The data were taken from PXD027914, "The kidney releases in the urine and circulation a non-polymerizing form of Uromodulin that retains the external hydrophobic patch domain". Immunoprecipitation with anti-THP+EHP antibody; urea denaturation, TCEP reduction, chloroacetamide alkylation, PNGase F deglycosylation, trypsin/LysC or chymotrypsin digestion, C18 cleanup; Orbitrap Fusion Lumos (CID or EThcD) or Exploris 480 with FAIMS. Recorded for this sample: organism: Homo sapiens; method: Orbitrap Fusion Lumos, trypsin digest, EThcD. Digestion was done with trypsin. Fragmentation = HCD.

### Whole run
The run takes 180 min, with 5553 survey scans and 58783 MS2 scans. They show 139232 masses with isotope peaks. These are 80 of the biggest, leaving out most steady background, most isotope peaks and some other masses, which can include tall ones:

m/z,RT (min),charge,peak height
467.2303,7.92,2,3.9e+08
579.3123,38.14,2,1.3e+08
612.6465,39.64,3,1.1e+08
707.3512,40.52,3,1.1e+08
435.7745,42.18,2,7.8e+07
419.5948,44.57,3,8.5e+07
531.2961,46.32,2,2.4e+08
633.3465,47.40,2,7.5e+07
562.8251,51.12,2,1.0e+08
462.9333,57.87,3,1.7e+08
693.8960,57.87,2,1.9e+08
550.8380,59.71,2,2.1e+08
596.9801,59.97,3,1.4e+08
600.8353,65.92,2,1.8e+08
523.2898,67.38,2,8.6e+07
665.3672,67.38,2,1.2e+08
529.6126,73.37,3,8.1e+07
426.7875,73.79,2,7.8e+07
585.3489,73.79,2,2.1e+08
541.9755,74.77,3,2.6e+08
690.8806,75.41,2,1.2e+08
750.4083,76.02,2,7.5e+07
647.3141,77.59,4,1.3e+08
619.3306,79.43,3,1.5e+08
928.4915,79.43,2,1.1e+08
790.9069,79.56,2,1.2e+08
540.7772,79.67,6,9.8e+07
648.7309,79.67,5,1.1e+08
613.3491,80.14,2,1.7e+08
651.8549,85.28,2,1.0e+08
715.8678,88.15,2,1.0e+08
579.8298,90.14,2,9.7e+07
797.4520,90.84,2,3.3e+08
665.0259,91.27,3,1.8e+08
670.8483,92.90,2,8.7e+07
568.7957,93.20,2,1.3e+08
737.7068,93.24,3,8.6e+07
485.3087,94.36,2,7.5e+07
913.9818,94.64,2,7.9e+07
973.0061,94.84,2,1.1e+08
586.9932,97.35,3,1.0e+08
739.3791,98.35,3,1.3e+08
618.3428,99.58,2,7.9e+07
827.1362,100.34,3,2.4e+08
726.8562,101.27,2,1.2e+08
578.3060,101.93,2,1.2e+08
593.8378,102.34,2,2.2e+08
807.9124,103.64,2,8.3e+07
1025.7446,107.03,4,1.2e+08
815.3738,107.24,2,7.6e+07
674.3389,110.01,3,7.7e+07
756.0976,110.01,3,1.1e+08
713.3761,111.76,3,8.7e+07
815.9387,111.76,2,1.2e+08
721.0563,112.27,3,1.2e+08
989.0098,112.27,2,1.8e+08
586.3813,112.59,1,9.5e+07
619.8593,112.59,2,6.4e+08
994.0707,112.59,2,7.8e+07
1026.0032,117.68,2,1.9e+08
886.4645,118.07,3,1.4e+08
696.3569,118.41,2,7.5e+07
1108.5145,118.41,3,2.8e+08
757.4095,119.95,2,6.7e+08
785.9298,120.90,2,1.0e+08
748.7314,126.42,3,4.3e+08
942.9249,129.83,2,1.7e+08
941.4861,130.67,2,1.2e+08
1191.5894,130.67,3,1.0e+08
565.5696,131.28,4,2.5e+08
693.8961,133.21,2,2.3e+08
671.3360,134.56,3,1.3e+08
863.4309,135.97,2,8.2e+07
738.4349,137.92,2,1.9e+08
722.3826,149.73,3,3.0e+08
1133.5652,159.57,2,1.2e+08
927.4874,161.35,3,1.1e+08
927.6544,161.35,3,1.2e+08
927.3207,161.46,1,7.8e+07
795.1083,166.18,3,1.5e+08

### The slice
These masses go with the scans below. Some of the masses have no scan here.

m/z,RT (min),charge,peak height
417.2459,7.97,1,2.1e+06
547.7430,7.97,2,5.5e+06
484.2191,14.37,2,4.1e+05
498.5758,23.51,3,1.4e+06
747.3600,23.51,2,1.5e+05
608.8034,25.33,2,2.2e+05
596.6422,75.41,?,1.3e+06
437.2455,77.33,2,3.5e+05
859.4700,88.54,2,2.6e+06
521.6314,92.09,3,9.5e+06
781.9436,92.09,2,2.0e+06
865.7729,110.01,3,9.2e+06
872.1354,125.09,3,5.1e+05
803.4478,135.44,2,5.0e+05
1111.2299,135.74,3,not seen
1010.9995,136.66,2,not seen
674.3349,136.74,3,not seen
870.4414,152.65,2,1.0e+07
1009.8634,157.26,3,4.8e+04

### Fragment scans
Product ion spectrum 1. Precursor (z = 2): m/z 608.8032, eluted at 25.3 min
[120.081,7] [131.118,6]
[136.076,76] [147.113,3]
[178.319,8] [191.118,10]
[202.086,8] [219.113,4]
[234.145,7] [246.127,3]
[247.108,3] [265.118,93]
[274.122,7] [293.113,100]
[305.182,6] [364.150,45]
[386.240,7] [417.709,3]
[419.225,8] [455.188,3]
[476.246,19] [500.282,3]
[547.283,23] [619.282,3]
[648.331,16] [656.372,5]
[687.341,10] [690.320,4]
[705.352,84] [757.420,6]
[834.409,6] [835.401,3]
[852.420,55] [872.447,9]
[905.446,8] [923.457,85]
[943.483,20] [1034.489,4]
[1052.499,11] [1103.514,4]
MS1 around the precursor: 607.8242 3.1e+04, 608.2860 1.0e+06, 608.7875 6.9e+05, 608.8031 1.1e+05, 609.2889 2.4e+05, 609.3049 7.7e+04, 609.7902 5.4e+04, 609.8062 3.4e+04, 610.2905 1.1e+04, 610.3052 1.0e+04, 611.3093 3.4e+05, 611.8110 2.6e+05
Interpreted peaks: 147.113 -> y1 +K | 386.240 -> y4 +PAA | 500.282 -> y5 +N | 656.372 -> y7 +GV | 757.420 -> y8 +T | 872.447 -> y9 +D | 943.483 -> y10 +A | 1103.514 -> y11 +C[Carbamidomethyl] | 274.122 -> b2 +IC[Carbamidomethyl] | 246.127 -> a2
Match: IC[Carbamidomethyl]ADTGVNPAAK
Estimated confidence: fairly high, 90%
Alternatives: none found
Further peaks fit a co-eluting peptide: YEAFGTAGNASK [z=2] - 234.145 -> y2 | 293.113 -> b2 | 305.182 -> y3 | 364.150 -> b3 | 419.225 -> y4 | 476.246 -> y5 | 547.283 -> y6 | 648.331 -> y7 | 705.352 -> y8 | 852.420 -> y9 | 923.457 -> y10 | 1052.499 -> y11

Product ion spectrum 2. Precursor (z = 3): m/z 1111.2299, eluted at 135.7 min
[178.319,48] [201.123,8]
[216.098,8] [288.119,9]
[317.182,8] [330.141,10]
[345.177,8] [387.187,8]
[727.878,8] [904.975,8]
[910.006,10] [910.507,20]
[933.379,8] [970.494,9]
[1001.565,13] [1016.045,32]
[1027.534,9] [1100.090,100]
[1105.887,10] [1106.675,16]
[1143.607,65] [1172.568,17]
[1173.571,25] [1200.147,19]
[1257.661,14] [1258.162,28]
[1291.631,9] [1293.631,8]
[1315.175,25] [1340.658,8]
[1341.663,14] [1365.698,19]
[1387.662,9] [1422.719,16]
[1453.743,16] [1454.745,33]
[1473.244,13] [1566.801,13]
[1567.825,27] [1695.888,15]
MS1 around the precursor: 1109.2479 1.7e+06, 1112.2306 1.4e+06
Interpreted peaks: 1106.675 -> y10 | 910.006 -> y16++ | 1016.045 -> y18++ +PD | 1100.090 -> y20++ +PA | 1143.607 -> y21++ +S | 1200.147 -> y22++ +L | 1257.661 -> y23++ +D | 1315.175 -> y24++ +D | 1365.698 -> y25++ +T | 1422.719 -> y26++ +N | 1473.244 -> y27++ +T | 201.123 -> b2 +VT | 387.187 -> b4 +GE | 933.379 -> b9 | 216.098 -> int TN | 288.119 -> int TGE | 910.507 -> y16++ 13C | 1258.162 -> y23++ 13C
Match: VTGETNTDDLSPAPDAWSRPDIPLHALAMLK
Estimated confidence: fairly high, 90%
Alternatives: none found

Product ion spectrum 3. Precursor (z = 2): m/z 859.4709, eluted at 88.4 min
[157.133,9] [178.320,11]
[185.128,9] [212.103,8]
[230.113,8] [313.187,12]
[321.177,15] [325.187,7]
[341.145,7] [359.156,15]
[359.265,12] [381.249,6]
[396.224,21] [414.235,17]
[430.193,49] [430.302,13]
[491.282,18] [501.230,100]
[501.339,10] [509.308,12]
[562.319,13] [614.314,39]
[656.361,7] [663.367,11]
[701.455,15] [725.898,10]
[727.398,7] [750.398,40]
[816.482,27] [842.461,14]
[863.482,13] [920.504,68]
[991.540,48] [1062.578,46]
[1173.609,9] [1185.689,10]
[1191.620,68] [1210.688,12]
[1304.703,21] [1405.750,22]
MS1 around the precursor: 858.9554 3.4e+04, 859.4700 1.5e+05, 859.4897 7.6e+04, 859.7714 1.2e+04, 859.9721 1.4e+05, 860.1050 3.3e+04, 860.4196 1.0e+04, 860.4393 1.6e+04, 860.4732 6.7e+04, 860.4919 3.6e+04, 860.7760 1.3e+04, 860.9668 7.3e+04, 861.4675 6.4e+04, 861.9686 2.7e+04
Interpreted peaks: 321.177 -> y3 +SSK | 491.282 -> y5 +GL | 562.319 -> y6 +A | 663.367 -> y7 +T | 750.398 -> y8 +S | 863.482 -> y9 +I | 920.504 -> y10 +G | 991.540 -> y11 +A | 1062.578 -> y12 +A | 1191.620 -> y13 +E | 1304.703 -> y14 +L | 1405.750 -> y15 +T | 185.128 -> b2 +AL | 313.187 -> b3 +Q | 414.235 -> b4 +T | 656.361 -> b6 +LE | 727.398 -> b7 +A | 1173.609 -> y13-H2O | 396.224 -> b4-H2O | 509.308 -> b5-H2O | 157.133 -> a2 | 212.103 -> int QT-H2O | 230.113 -> int QT
Match: ALQTLEAAGISTAGLSSK
Estimated confidence: high, 99%
Alternatives: none found

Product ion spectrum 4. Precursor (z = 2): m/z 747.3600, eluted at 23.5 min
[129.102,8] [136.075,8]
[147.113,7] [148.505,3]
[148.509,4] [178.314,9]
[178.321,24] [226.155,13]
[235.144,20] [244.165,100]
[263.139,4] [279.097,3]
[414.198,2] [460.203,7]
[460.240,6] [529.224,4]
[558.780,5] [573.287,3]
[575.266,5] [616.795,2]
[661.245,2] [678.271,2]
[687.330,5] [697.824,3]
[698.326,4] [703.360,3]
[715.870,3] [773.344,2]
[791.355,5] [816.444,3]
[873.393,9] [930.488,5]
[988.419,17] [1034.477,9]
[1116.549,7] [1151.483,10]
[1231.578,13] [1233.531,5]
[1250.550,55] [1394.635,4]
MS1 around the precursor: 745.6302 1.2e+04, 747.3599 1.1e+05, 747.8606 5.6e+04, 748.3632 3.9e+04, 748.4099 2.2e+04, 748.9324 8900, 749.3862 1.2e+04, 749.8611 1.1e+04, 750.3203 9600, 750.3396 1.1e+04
Interpreted peaks: 147.113 -> y1 +K | 244.165 -> y2 +P | 460.240 -> y4 +TD | 575.266 -> y5 +D | 703.360 -> y6 +K | 816.444 -> y7 +L | 930.488 -> y8 +N | 1116.549 -> y10 +GE | 558.780 -> y10++ | 1231.578 -> y11 +D | 1394.635 -> y12 +Y | 697.824 -> y12++ | 263.139 -> b2 +VY | 678.271 -> b6 | 791.355 -> b7 +L | 1034.477 -> b9 +KD | 1250.550 -> b11 +TD | 129.102 -> y1-H2O | 226.155 -> y2-H2O | 661.245 -> b6-NH3 | 773.344 -> b7-H2O | 1233.531 -> b11-NH3 | 235.144 -> a2 | 279.097 -> int YD | 414.198 -> int GENL | 460.203 -> int KDTD | 136.075 -> Imm-Y | 698.326 -> y12++ 13C
Match: VYDGENLKDTDPK
Estimated confidence: high, 99%
Alternatives: none found

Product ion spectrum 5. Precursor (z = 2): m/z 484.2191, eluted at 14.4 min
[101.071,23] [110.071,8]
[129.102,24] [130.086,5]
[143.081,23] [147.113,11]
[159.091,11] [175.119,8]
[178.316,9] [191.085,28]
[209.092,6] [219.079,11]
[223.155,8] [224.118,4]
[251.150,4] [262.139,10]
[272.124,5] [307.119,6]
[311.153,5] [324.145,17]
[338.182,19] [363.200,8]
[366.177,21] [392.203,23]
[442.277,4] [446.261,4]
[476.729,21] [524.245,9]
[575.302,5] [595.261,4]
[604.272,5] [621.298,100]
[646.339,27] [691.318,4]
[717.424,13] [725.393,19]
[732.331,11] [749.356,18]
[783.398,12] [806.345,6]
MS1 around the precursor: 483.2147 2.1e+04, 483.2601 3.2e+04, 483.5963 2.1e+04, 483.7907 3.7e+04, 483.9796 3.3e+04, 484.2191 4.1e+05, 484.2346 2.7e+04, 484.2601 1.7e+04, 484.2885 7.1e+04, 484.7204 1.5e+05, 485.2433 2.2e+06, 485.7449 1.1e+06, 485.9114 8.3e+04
Interpreted peaks: 175.119 -> y1 +R | 338.182 -> y2 +Y | 524.245 -> y4 +GE | 621.298 -> y5 +P | 311.153 -> y5++ | 749.356 -> y6 +Q | 219.079 -> b2 +SM | 604.272 -> y5-NH3 | 732.331 -> y6-NH3 | 366.177 -> y6-H2O++ | 191.085 -> a2 | 101.071 -> Imm-Q
Match: SMQPGEYR
Estimated confidence: high, 99%
Alternatives: none found

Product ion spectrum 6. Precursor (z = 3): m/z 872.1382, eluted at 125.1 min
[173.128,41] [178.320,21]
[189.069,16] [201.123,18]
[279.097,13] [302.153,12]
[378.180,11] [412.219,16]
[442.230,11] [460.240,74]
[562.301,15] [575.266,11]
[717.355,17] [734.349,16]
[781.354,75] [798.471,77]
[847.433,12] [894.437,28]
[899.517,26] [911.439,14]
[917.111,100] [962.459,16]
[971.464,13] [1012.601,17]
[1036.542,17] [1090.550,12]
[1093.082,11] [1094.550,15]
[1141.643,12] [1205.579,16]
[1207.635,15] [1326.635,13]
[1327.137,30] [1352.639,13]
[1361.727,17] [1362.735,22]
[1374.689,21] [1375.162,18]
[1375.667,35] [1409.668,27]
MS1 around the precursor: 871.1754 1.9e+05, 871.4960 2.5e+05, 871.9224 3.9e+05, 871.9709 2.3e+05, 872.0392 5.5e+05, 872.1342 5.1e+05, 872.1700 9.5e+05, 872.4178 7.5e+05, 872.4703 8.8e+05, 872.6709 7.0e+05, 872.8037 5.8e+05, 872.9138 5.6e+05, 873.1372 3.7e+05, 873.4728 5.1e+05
Interpreted peaks: 798.471 -> y8 | 899.517 -> y9 +T | 1012.601 -> y10 +L | 1141.643 -> y11 +E | 1361.727 -> y13 +GY | 1036.542 -> y19++ | 1093.082 -> y20++ +L | 1207.635 -> y23++ +GTA | 201.123 -> b2 +SL | 412.219 -> b5-H2O | 173.128 -> a2 | 1362.735 -> y13 13C
Match: SLGTALFVQHAQGYELTPAGEALLK
Estimated confidence: fairly high, 90%
Alternatives: none found
Further peaks fit a co-eluting peptide: MGIEAAYPPFNNKDASGNVVGFDKDIGDALC[Carbamidomethyl]AK [z=4] - 189.069 -> b2 | 302.153 -> b3 | 378.180 -> y3 | 562.301 -> y5 | 734.349 -> y7 | 847.433 -> y8 | 962.459 -> y9 | 1090.550 -> y10 | 1205.579 -> y11 | 1352.639 -> y12 | 1409.668 -> y13

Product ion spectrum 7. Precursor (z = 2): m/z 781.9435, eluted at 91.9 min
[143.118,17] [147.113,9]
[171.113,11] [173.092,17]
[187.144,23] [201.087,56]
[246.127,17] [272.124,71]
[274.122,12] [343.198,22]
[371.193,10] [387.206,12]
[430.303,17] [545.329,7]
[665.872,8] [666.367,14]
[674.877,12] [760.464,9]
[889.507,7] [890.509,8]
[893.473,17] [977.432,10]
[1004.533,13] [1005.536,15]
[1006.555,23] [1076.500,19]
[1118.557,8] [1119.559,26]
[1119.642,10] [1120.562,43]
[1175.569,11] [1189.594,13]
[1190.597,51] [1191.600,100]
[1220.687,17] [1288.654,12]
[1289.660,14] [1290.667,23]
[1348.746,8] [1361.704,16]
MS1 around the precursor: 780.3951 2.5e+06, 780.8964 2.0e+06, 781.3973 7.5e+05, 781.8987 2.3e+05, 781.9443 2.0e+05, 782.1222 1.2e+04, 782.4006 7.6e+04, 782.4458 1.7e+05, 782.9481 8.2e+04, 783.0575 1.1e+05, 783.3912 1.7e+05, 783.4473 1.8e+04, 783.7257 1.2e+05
Interpreted peaks: 147.113 -> y1 +K | 893.473 -> y8 | 1006.555 -> y9 +I | 1119.642 -> y10 +L | 1220.687 -> y11 +T | 1348.746 -> y12 +Q | 674.877 -> y12++ | 343.198 -> b3 +TIQ | 665.872 -> y12-H2O++ | 666.367 -> y12-NH3++ | 187.144 -> a2
Match: TIQTLIDKDAFGLK
Estimated confidence: fairly high, 90%
Alternatives: none found
Further peaks fit a co-eluting peptide: AEAVADDETLDGLIK [z=2] - 201.087 -> b2 | 272.124 -> b3 | 371.193 -> b4 | 430.303 -> y4 | 545.329 -> y5 | 1118.557 -> y10 | 1189.594 -> y11 | 1288.654 -> y12

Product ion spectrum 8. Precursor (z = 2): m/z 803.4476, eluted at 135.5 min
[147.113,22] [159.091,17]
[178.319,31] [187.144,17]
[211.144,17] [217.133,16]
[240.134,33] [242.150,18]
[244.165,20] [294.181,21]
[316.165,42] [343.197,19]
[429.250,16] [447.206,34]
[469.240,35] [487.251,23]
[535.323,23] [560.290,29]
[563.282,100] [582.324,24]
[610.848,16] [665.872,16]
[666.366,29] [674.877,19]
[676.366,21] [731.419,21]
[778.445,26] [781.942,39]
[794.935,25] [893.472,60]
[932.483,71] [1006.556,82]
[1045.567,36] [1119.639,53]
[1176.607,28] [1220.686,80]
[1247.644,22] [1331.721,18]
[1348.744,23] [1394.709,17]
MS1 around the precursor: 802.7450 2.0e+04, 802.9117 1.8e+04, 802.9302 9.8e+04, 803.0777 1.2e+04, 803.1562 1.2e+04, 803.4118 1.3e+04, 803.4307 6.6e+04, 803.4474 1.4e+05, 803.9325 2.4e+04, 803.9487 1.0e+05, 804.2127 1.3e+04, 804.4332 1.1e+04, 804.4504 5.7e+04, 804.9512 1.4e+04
Relative to scan 7, this peptide measures about 43.01 Da heavier. Shared peaks include scan 7's y1, y8, y9, y10, y11, y12 and y12++.
Interpreted peaks: 147.113 -> y1 +K | 535.323 -> y5 | 778.445 -> y7 +KD | 893.472 -> y8 +D | 1006.556 -> y9 +I | 1119.639 -> y10 +L | 1220.686 -> y11 +T | 610.848 -> y11++ | 1348.744 -> y12 +Q | 674.877 -> y12++ | 731.419 -> y13++ +I | 487.251 -> b4 | 1331.721 -> y12-NH3 | 665.872 -> y12-H2O++ | 666.366 -> y12-NH3++ | 240.134 -> b2-H2O | 469.240 -> b4-H2O | 582.324 -> b5-H2O | 794.935 -> parent-NH3++ | 242.150 -> int IQ | 343.197 -> int IQT
Match: [Carbamyl]-TIQTLIDKDAFGLK
Estimated confidence: fairly high, 85%
Alternatives: none found

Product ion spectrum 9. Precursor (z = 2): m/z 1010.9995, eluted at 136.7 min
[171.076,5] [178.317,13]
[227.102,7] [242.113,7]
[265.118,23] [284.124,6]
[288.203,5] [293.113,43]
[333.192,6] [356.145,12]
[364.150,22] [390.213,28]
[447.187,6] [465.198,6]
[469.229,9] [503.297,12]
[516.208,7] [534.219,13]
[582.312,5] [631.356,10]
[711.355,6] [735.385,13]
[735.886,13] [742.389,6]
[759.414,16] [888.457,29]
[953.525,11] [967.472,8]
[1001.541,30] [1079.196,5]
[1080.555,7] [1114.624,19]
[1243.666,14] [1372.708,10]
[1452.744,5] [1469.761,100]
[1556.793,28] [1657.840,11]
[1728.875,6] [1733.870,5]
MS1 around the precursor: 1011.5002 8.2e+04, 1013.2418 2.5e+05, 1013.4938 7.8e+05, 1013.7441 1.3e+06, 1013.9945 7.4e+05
Interpreted peaks: 333.192 -> y2 +WK | 390.213 -> y3 +G | 503.297 -> y4 +I | 631.356 -> y5 +Q | 759.414 -> y6 +Q | 888.457 -> y7 +E | 1001.541 -> y8 +L | 1114.624 -> y9 +L | 1243.666 -> y10 +E | 1372.708 -> y11 +E | 1469.761 -> y12 +P | 735.385 -> y12++ | 1556.793 -> y13 +S | 1657.840 -> y14 +T | 1728.875 -> y15 +A | 293.113 -> b2 +YE | 364.150 -> b3 +A | 465.198 -> b4 +T | 742.389 -> y6-NH3 | 1452.744 -> y12-NH3 | 447.187 -> b4-H2O | 534.219 -> b5-H2O | 265.118 -> a2 | 227.102 -> int PE | 356.145 -> int PEE | 469.229 -> int PEEL | 582.312 -> int PEELL | 711.355 -> int PEELLE | 735.886 -> y12++ 13C
Match: YEATSPEELLEQQIGWK
Estimated confidence: high, 99%
Alternatives: none found

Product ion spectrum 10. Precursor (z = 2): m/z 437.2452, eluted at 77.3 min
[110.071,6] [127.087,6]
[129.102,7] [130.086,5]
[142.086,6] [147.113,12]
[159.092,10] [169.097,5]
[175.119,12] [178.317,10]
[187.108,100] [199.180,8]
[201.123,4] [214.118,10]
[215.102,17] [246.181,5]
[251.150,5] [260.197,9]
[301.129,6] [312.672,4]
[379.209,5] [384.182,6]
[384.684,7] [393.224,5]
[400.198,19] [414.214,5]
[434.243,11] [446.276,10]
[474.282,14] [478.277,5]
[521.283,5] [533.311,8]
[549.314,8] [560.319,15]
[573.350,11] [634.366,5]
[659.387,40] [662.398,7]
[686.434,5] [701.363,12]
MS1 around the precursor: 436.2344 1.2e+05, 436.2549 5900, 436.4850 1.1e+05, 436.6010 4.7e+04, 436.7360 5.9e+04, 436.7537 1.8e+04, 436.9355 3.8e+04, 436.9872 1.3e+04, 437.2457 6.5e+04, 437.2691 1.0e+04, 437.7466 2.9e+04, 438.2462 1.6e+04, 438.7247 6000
Interpreted peaks: 147.113 -> y1 +K | 260.197 -> y2 +L | 446.276 -> y3 +W | 560.319 -> y4 +N | 659.387 -> y5 +V | 215.102 -> b2 +DV | 129.102 -> y1-H2O | 130.086 -> y1-NH3 | 187.108 -> a2 | 214.118 -> int VN | 301.129 -> int NW | 400.198 -> int VNW | 414.214 -> int NWL | 159.092 -> Imm-W
Match: DVVNWLK
Estimated confidence: high, 99%
Alternatives: none found

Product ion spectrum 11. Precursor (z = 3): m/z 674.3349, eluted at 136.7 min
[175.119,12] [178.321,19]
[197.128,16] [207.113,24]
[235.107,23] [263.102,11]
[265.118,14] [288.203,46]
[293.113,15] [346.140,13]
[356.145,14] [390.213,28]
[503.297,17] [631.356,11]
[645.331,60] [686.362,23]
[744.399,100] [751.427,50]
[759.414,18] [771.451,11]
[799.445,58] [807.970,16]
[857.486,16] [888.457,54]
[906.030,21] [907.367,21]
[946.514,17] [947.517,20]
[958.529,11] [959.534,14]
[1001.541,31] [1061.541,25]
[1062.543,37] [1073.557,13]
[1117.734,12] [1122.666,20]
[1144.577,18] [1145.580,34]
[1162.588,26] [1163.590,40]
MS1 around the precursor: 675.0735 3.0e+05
The same neutral mass as scan 9, at another charge and at about the same time. Shared peaks include that scan's b2, y3, y4, y5, y6, y7 and y8.
Interpreted peaks: 390.213 -> y3 +GWK | 503.297 -> y4 +I | 631.356 -> y5 +Q | 759.414 -> y6 +Q | 888.457 -> y7 +E | 1001.541 -> y8 +L | 293.113 -> b2 +YE | 907.367 -> b8 | 346.140 -> b3-H2O | 265.118 -> a2 | 356.145 -> int PEE
Match: YEATSPEELLEQQIGWK
Estimated confidence: high, 99%
Alternatives: none found
Further peaks fit a co-eluting peptide: DGFRPIIFDTIVNQDIR [z=3] - 175.119 -> y1 | 288.203 -> y2 | 645.331 -> y5 | 686.362 -> b6 | 744.399 -> y6 | 799.445 -> b7 | 857.486 -> y7 | 946.514 -> b8 | 958.529 -> y8 | 1061.541 -> b9 | 1073.557 -> y9 | 1162.588 -> b10

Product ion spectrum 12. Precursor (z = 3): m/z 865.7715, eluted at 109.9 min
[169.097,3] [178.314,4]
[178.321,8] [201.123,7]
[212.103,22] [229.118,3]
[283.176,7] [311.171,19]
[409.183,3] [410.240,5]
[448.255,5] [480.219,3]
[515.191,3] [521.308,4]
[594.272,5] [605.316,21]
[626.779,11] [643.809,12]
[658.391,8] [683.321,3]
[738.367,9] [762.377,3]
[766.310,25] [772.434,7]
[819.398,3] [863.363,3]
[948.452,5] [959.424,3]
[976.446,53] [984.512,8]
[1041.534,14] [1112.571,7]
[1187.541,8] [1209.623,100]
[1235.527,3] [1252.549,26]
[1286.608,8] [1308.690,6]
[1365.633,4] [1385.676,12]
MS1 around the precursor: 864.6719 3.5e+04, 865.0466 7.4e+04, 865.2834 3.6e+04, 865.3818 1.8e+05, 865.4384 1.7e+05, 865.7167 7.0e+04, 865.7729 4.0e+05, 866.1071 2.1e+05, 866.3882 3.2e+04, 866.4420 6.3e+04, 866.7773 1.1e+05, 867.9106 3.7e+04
Interpreted peaks: 448.255 -> y4 | 658.391 -> y6 +PL | 772.434 -> y7 +N | 984.512 -> y9 +PD | 1041.534 -> y10 +G | 1112.571 -> y11 +A | 1209.623 -> y12 +P | 605.316 -> y12++ | 1308.690 -> y13 +V | 409.183 -> b4 | 480.219 -> b5 +A | 766.310 -> b8 +NGD | 863.363 -> b9 +P | 976.446 -> b10 +L | 1187.541 -> b12 +PN | 1286.608 -> b13 +V | 643.809 -> b13++ | 1385.676 -> b14 +V | 959.424 -> b10-NH3 | 948.452 -> a10 | 169.097 -> int PA | 212.103 -> int PN | 311.171 -> int PNV | 410.240 -> int PNVV | 521.308 -> int PLPNV
Match: AEHAANGDPLPNVVPAGPDNPLGPFK isolated at M+1
Estimated confidence: fairly high, 90%
Alternatives: none found

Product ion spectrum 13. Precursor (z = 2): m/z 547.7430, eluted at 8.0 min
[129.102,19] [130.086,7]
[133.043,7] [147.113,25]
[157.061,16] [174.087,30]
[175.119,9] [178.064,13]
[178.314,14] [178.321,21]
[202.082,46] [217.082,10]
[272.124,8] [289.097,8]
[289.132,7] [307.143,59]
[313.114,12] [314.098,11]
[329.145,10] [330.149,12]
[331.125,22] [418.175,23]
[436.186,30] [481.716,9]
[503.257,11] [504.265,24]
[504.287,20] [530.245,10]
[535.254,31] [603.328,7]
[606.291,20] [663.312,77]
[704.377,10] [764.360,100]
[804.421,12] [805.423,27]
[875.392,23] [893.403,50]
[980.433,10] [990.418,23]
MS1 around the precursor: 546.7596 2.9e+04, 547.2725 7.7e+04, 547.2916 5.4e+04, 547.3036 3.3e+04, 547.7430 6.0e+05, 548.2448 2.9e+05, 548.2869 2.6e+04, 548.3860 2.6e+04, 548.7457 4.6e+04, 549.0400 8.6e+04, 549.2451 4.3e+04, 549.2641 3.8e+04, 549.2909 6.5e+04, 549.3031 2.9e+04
Interpreted peaks: 147.113 -> y1 +K | 307.143 -> y2 +C[Carbamidomethyl] | 436.186 -> y3 +E | 535.254 -> y4 +V | 606.291 -> y5 +A | 663.312 -> y6 +G | 764.360 -> y7 +T | 893.403 -> y8 +E | 980.433 -> y9 +S | 202.082 -> b2 +NS | 331.125 -> b3 +E | 129.102 -> y1-H2O | 130.086 -> y1-NH3 | 289.132 -> y2-H2O | 418.175 -> y3-H2O | 875.392 -> y8-H2O | 481.716 -> y9-H2O++ | 313.114 -> b3-H2O | 314.098 -> b3-NH3 | 174.087 -> a2 | 217.082 -> int SE | 133.043 -> Imm-C(cam)
Match: NSETGAVEC[Carbamidomethyl]K
Estimated confidence: high, 99%
Alternatives: none found

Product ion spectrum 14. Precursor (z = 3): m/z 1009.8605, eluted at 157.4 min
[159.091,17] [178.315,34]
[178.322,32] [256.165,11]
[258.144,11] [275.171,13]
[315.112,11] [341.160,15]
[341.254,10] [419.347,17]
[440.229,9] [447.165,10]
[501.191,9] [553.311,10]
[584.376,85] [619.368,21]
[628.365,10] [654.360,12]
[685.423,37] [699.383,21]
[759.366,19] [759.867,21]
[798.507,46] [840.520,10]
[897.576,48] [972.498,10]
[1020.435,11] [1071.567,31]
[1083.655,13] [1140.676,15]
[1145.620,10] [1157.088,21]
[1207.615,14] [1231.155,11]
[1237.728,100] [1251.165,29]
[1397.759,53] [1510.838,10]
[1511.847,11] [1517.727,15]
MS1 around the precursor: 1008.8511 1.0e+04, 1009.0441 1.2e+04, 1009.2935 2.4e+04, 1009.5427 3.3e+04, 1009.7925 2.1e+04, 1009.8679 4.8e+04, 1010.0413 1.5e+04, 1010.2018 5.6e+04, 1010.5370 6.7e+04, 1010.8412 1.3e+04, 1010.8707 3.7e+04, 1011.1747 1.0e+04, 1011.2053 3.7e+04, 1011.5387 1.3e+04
Interpreted peaks: 275.171 -> y2 +QK | 584.376 -> y5 +PLV | 685.423 -> y6 +T | 798.507 -> y7 +L | 897.576 -> y8 +V | 1083.655 -> y9 +W | 1140.676 -> y10 +G | 1237.728 -> y11 +P | 619.368 -> y11++ | 1397.759 -> y12 +C[Carbamidomethyl] | 699.383 -> y12++ | 1510.838 -> y13 +I | 256.165 -> b3 +VVG | 972.498 -> b10 | 1071.567 -> b11 +V | 1517.727 -> b15 | 258.144 -> y2-NH3 | 315.112 -> int C[Carbamidomethyl]PG | 341.160 -> int PGW | 440.229 -> int PGWV | 447.165 -> int TC[Carbamidomethyl]NA | 501.191 -> int C[Carbamidomethyl]PGW | 553.311 -> int PGWVL | 654.360 -> int PGWVLT | 159.091 -> Imm-W | 1511.847 -> y13 13C
Match: VVGLETATSNVTC[Carbamidomethyl]NAIC[Carbamidomethyl]PGWVLTPLVQK
Estimated confidence: fairly high, 90%
Alternatives: none found

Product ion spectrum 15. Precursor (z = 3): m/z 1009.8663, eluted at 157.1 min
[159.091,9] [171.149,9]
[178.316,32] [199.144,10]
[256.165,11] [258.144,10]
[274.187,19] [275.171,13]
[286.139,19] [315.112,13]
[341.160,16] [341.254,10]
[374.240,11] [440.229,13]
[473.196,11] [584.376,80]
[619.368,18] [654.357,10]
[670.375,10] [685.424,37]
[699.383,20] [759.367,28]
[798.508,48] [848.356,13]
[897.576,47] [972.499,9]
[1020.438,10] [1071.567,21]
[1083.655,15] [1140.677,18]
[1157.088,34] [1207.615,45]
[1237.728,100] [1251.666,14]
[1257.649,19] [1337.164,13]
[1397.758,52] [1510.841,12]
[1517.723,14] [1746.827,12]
Same precursor as scan 14 and at about the same time. The peaks in common include that scan's y8, y9, y10, y11, y11++, y12, y12++ and y13.
Interpreted peaks: 275.171 -> y2 +QK | 374.240 -> y3 +V | 584.376 -> y5 +PL | 685.424 -> y6 +T | 798.508 -> y7 +L | 897.576 -> y8 +V | 1083.655 -> y9 +W | 1140.677 -> y10 +G | 1237.728 -> y11 +P | 619.368 -> y11++ | 1397.758 -> y12 +C[Carbamidomethyl] | 699.383 -> y12++ | 1510.841 -> y13 +I | 199.144 -> b2 +VV | 256.165 -> b3 +G | 670.375 -> b7 | 972.499 -> b10 +TSN | 1071.567 -> b11 +V | 1517.723 -> b15 | 258.144 -> y2-NH3 | 171.149 -> a2 | 315.112 -> int C[Carbamidomethyl]PG | 341.160 -> int PGW | 440.229 -> int PGWV | 654.357 -> int PGWVLT | 159.091 -> Imm-W
Match: VVGLETATSNVTC[Carbamidomethyl]NAIC[Carbamidomethyl]PGWVLTPLVQK
Estimated confidence: fairly high, 90%
Alternatives: none found

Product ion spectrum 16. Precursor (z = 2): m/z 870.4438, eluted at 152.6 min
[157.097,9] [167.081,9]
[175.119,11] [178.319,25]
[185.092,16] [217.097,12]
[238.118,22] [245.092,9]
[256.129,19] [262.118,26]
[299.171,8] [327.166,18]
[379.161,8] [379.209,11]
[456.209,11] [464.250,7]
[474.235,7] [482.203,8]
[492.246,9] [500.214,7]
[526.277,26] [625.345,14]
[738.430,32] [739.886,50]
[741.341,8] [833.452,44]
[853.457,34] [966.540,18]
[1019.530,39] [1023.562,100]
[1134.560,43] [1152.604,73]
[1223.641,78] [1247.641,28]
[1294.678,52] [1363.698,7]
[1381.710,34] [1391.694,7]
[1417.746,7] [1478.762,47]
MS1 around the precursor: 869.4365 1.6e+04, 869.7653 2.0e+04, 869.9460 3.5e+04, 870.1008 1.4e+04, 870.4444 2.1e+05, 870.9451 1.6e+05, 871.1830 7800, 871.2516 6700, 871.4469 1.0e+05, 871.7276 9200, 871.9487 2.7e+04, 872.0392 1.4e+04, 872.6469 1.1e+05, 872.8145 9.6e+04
Interpreted peaks: 175.119 -> y1 +R | 379.209 -> y3 +GF | 526.277 -> y4 +F | 625.345 -> y5 +V | 738.430 -> y6 +L | 853.457 -> y7 +D | 966.540 -> y8 +L | 1023.562 -> y9 +G | 1152.604 -> y10 +E | 1223.641 -> y11 +A | 1294.678 -> y12 +A | 1381.710 -> y13 +S | 1478.762 -> y14 +P | 739.886 -> y14++ | 262.118 -> b2 +FN | 1363.698 -> y13-H2O | 245.092 -> b2-NH3 | 500.214 -> b5-NH3 | 157.097 -> int PS-CO | 167.081 -> int PS-H2O | 185.092 -> int PS | 238.118 -> int PSA-H2O | 256.129 -> int PSA | 327.166 -> int PSAA | 456.209 -> int PSAAE
Match: FNPSAAEGLDLVFGFR
Estimated confidence: high, 99%
Alternatives: none found

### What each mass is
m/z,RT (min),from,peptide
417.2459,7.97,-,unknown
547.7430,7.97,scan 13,NSETGAVEC[Carbamidomethyl]K
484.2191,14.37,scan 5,SMQPGEYR
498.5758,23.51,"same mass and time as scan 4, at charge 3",VYDGENLKDTDPK
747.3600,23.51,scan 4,VYDGENLKDTDPK
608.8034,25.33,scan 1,IC[Carbamidomethyl]ADTGVNPAAK
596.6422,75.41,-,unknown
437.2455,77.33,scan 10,DVVNWLK
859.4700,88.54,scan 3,ALQTLEAAGISTAGLSSK
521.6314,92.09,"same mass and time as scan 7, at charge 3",TIQTLIDKDAFGLK
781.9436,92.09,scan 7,TIQTLIDKDAFGLK
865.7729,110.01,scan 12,AEHAANGDPLPNVVPAGPDNPLGPFK isolated at M+1
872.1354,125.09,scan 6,SLGTALFVQHAQGYELTPAGEALLK
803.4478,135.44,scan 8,[Carbamyl]-TIQTLIDKDAFGLK
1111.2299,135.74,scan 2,VTGETNTDDLSPAPDAWSRPDIPLHALAMLK
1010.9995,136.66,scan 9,YEATSPEELLEQQIGWK
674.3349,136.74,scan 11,YEATSPEELLEQQIGWK
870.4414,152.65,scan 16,FNPSAAEGLDLVFGFR
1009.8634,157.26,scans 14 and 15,VVGLETATSNVTC[Carbamidomethyl]NAIC[Carbamidomethyl]PGWVLTPLVQK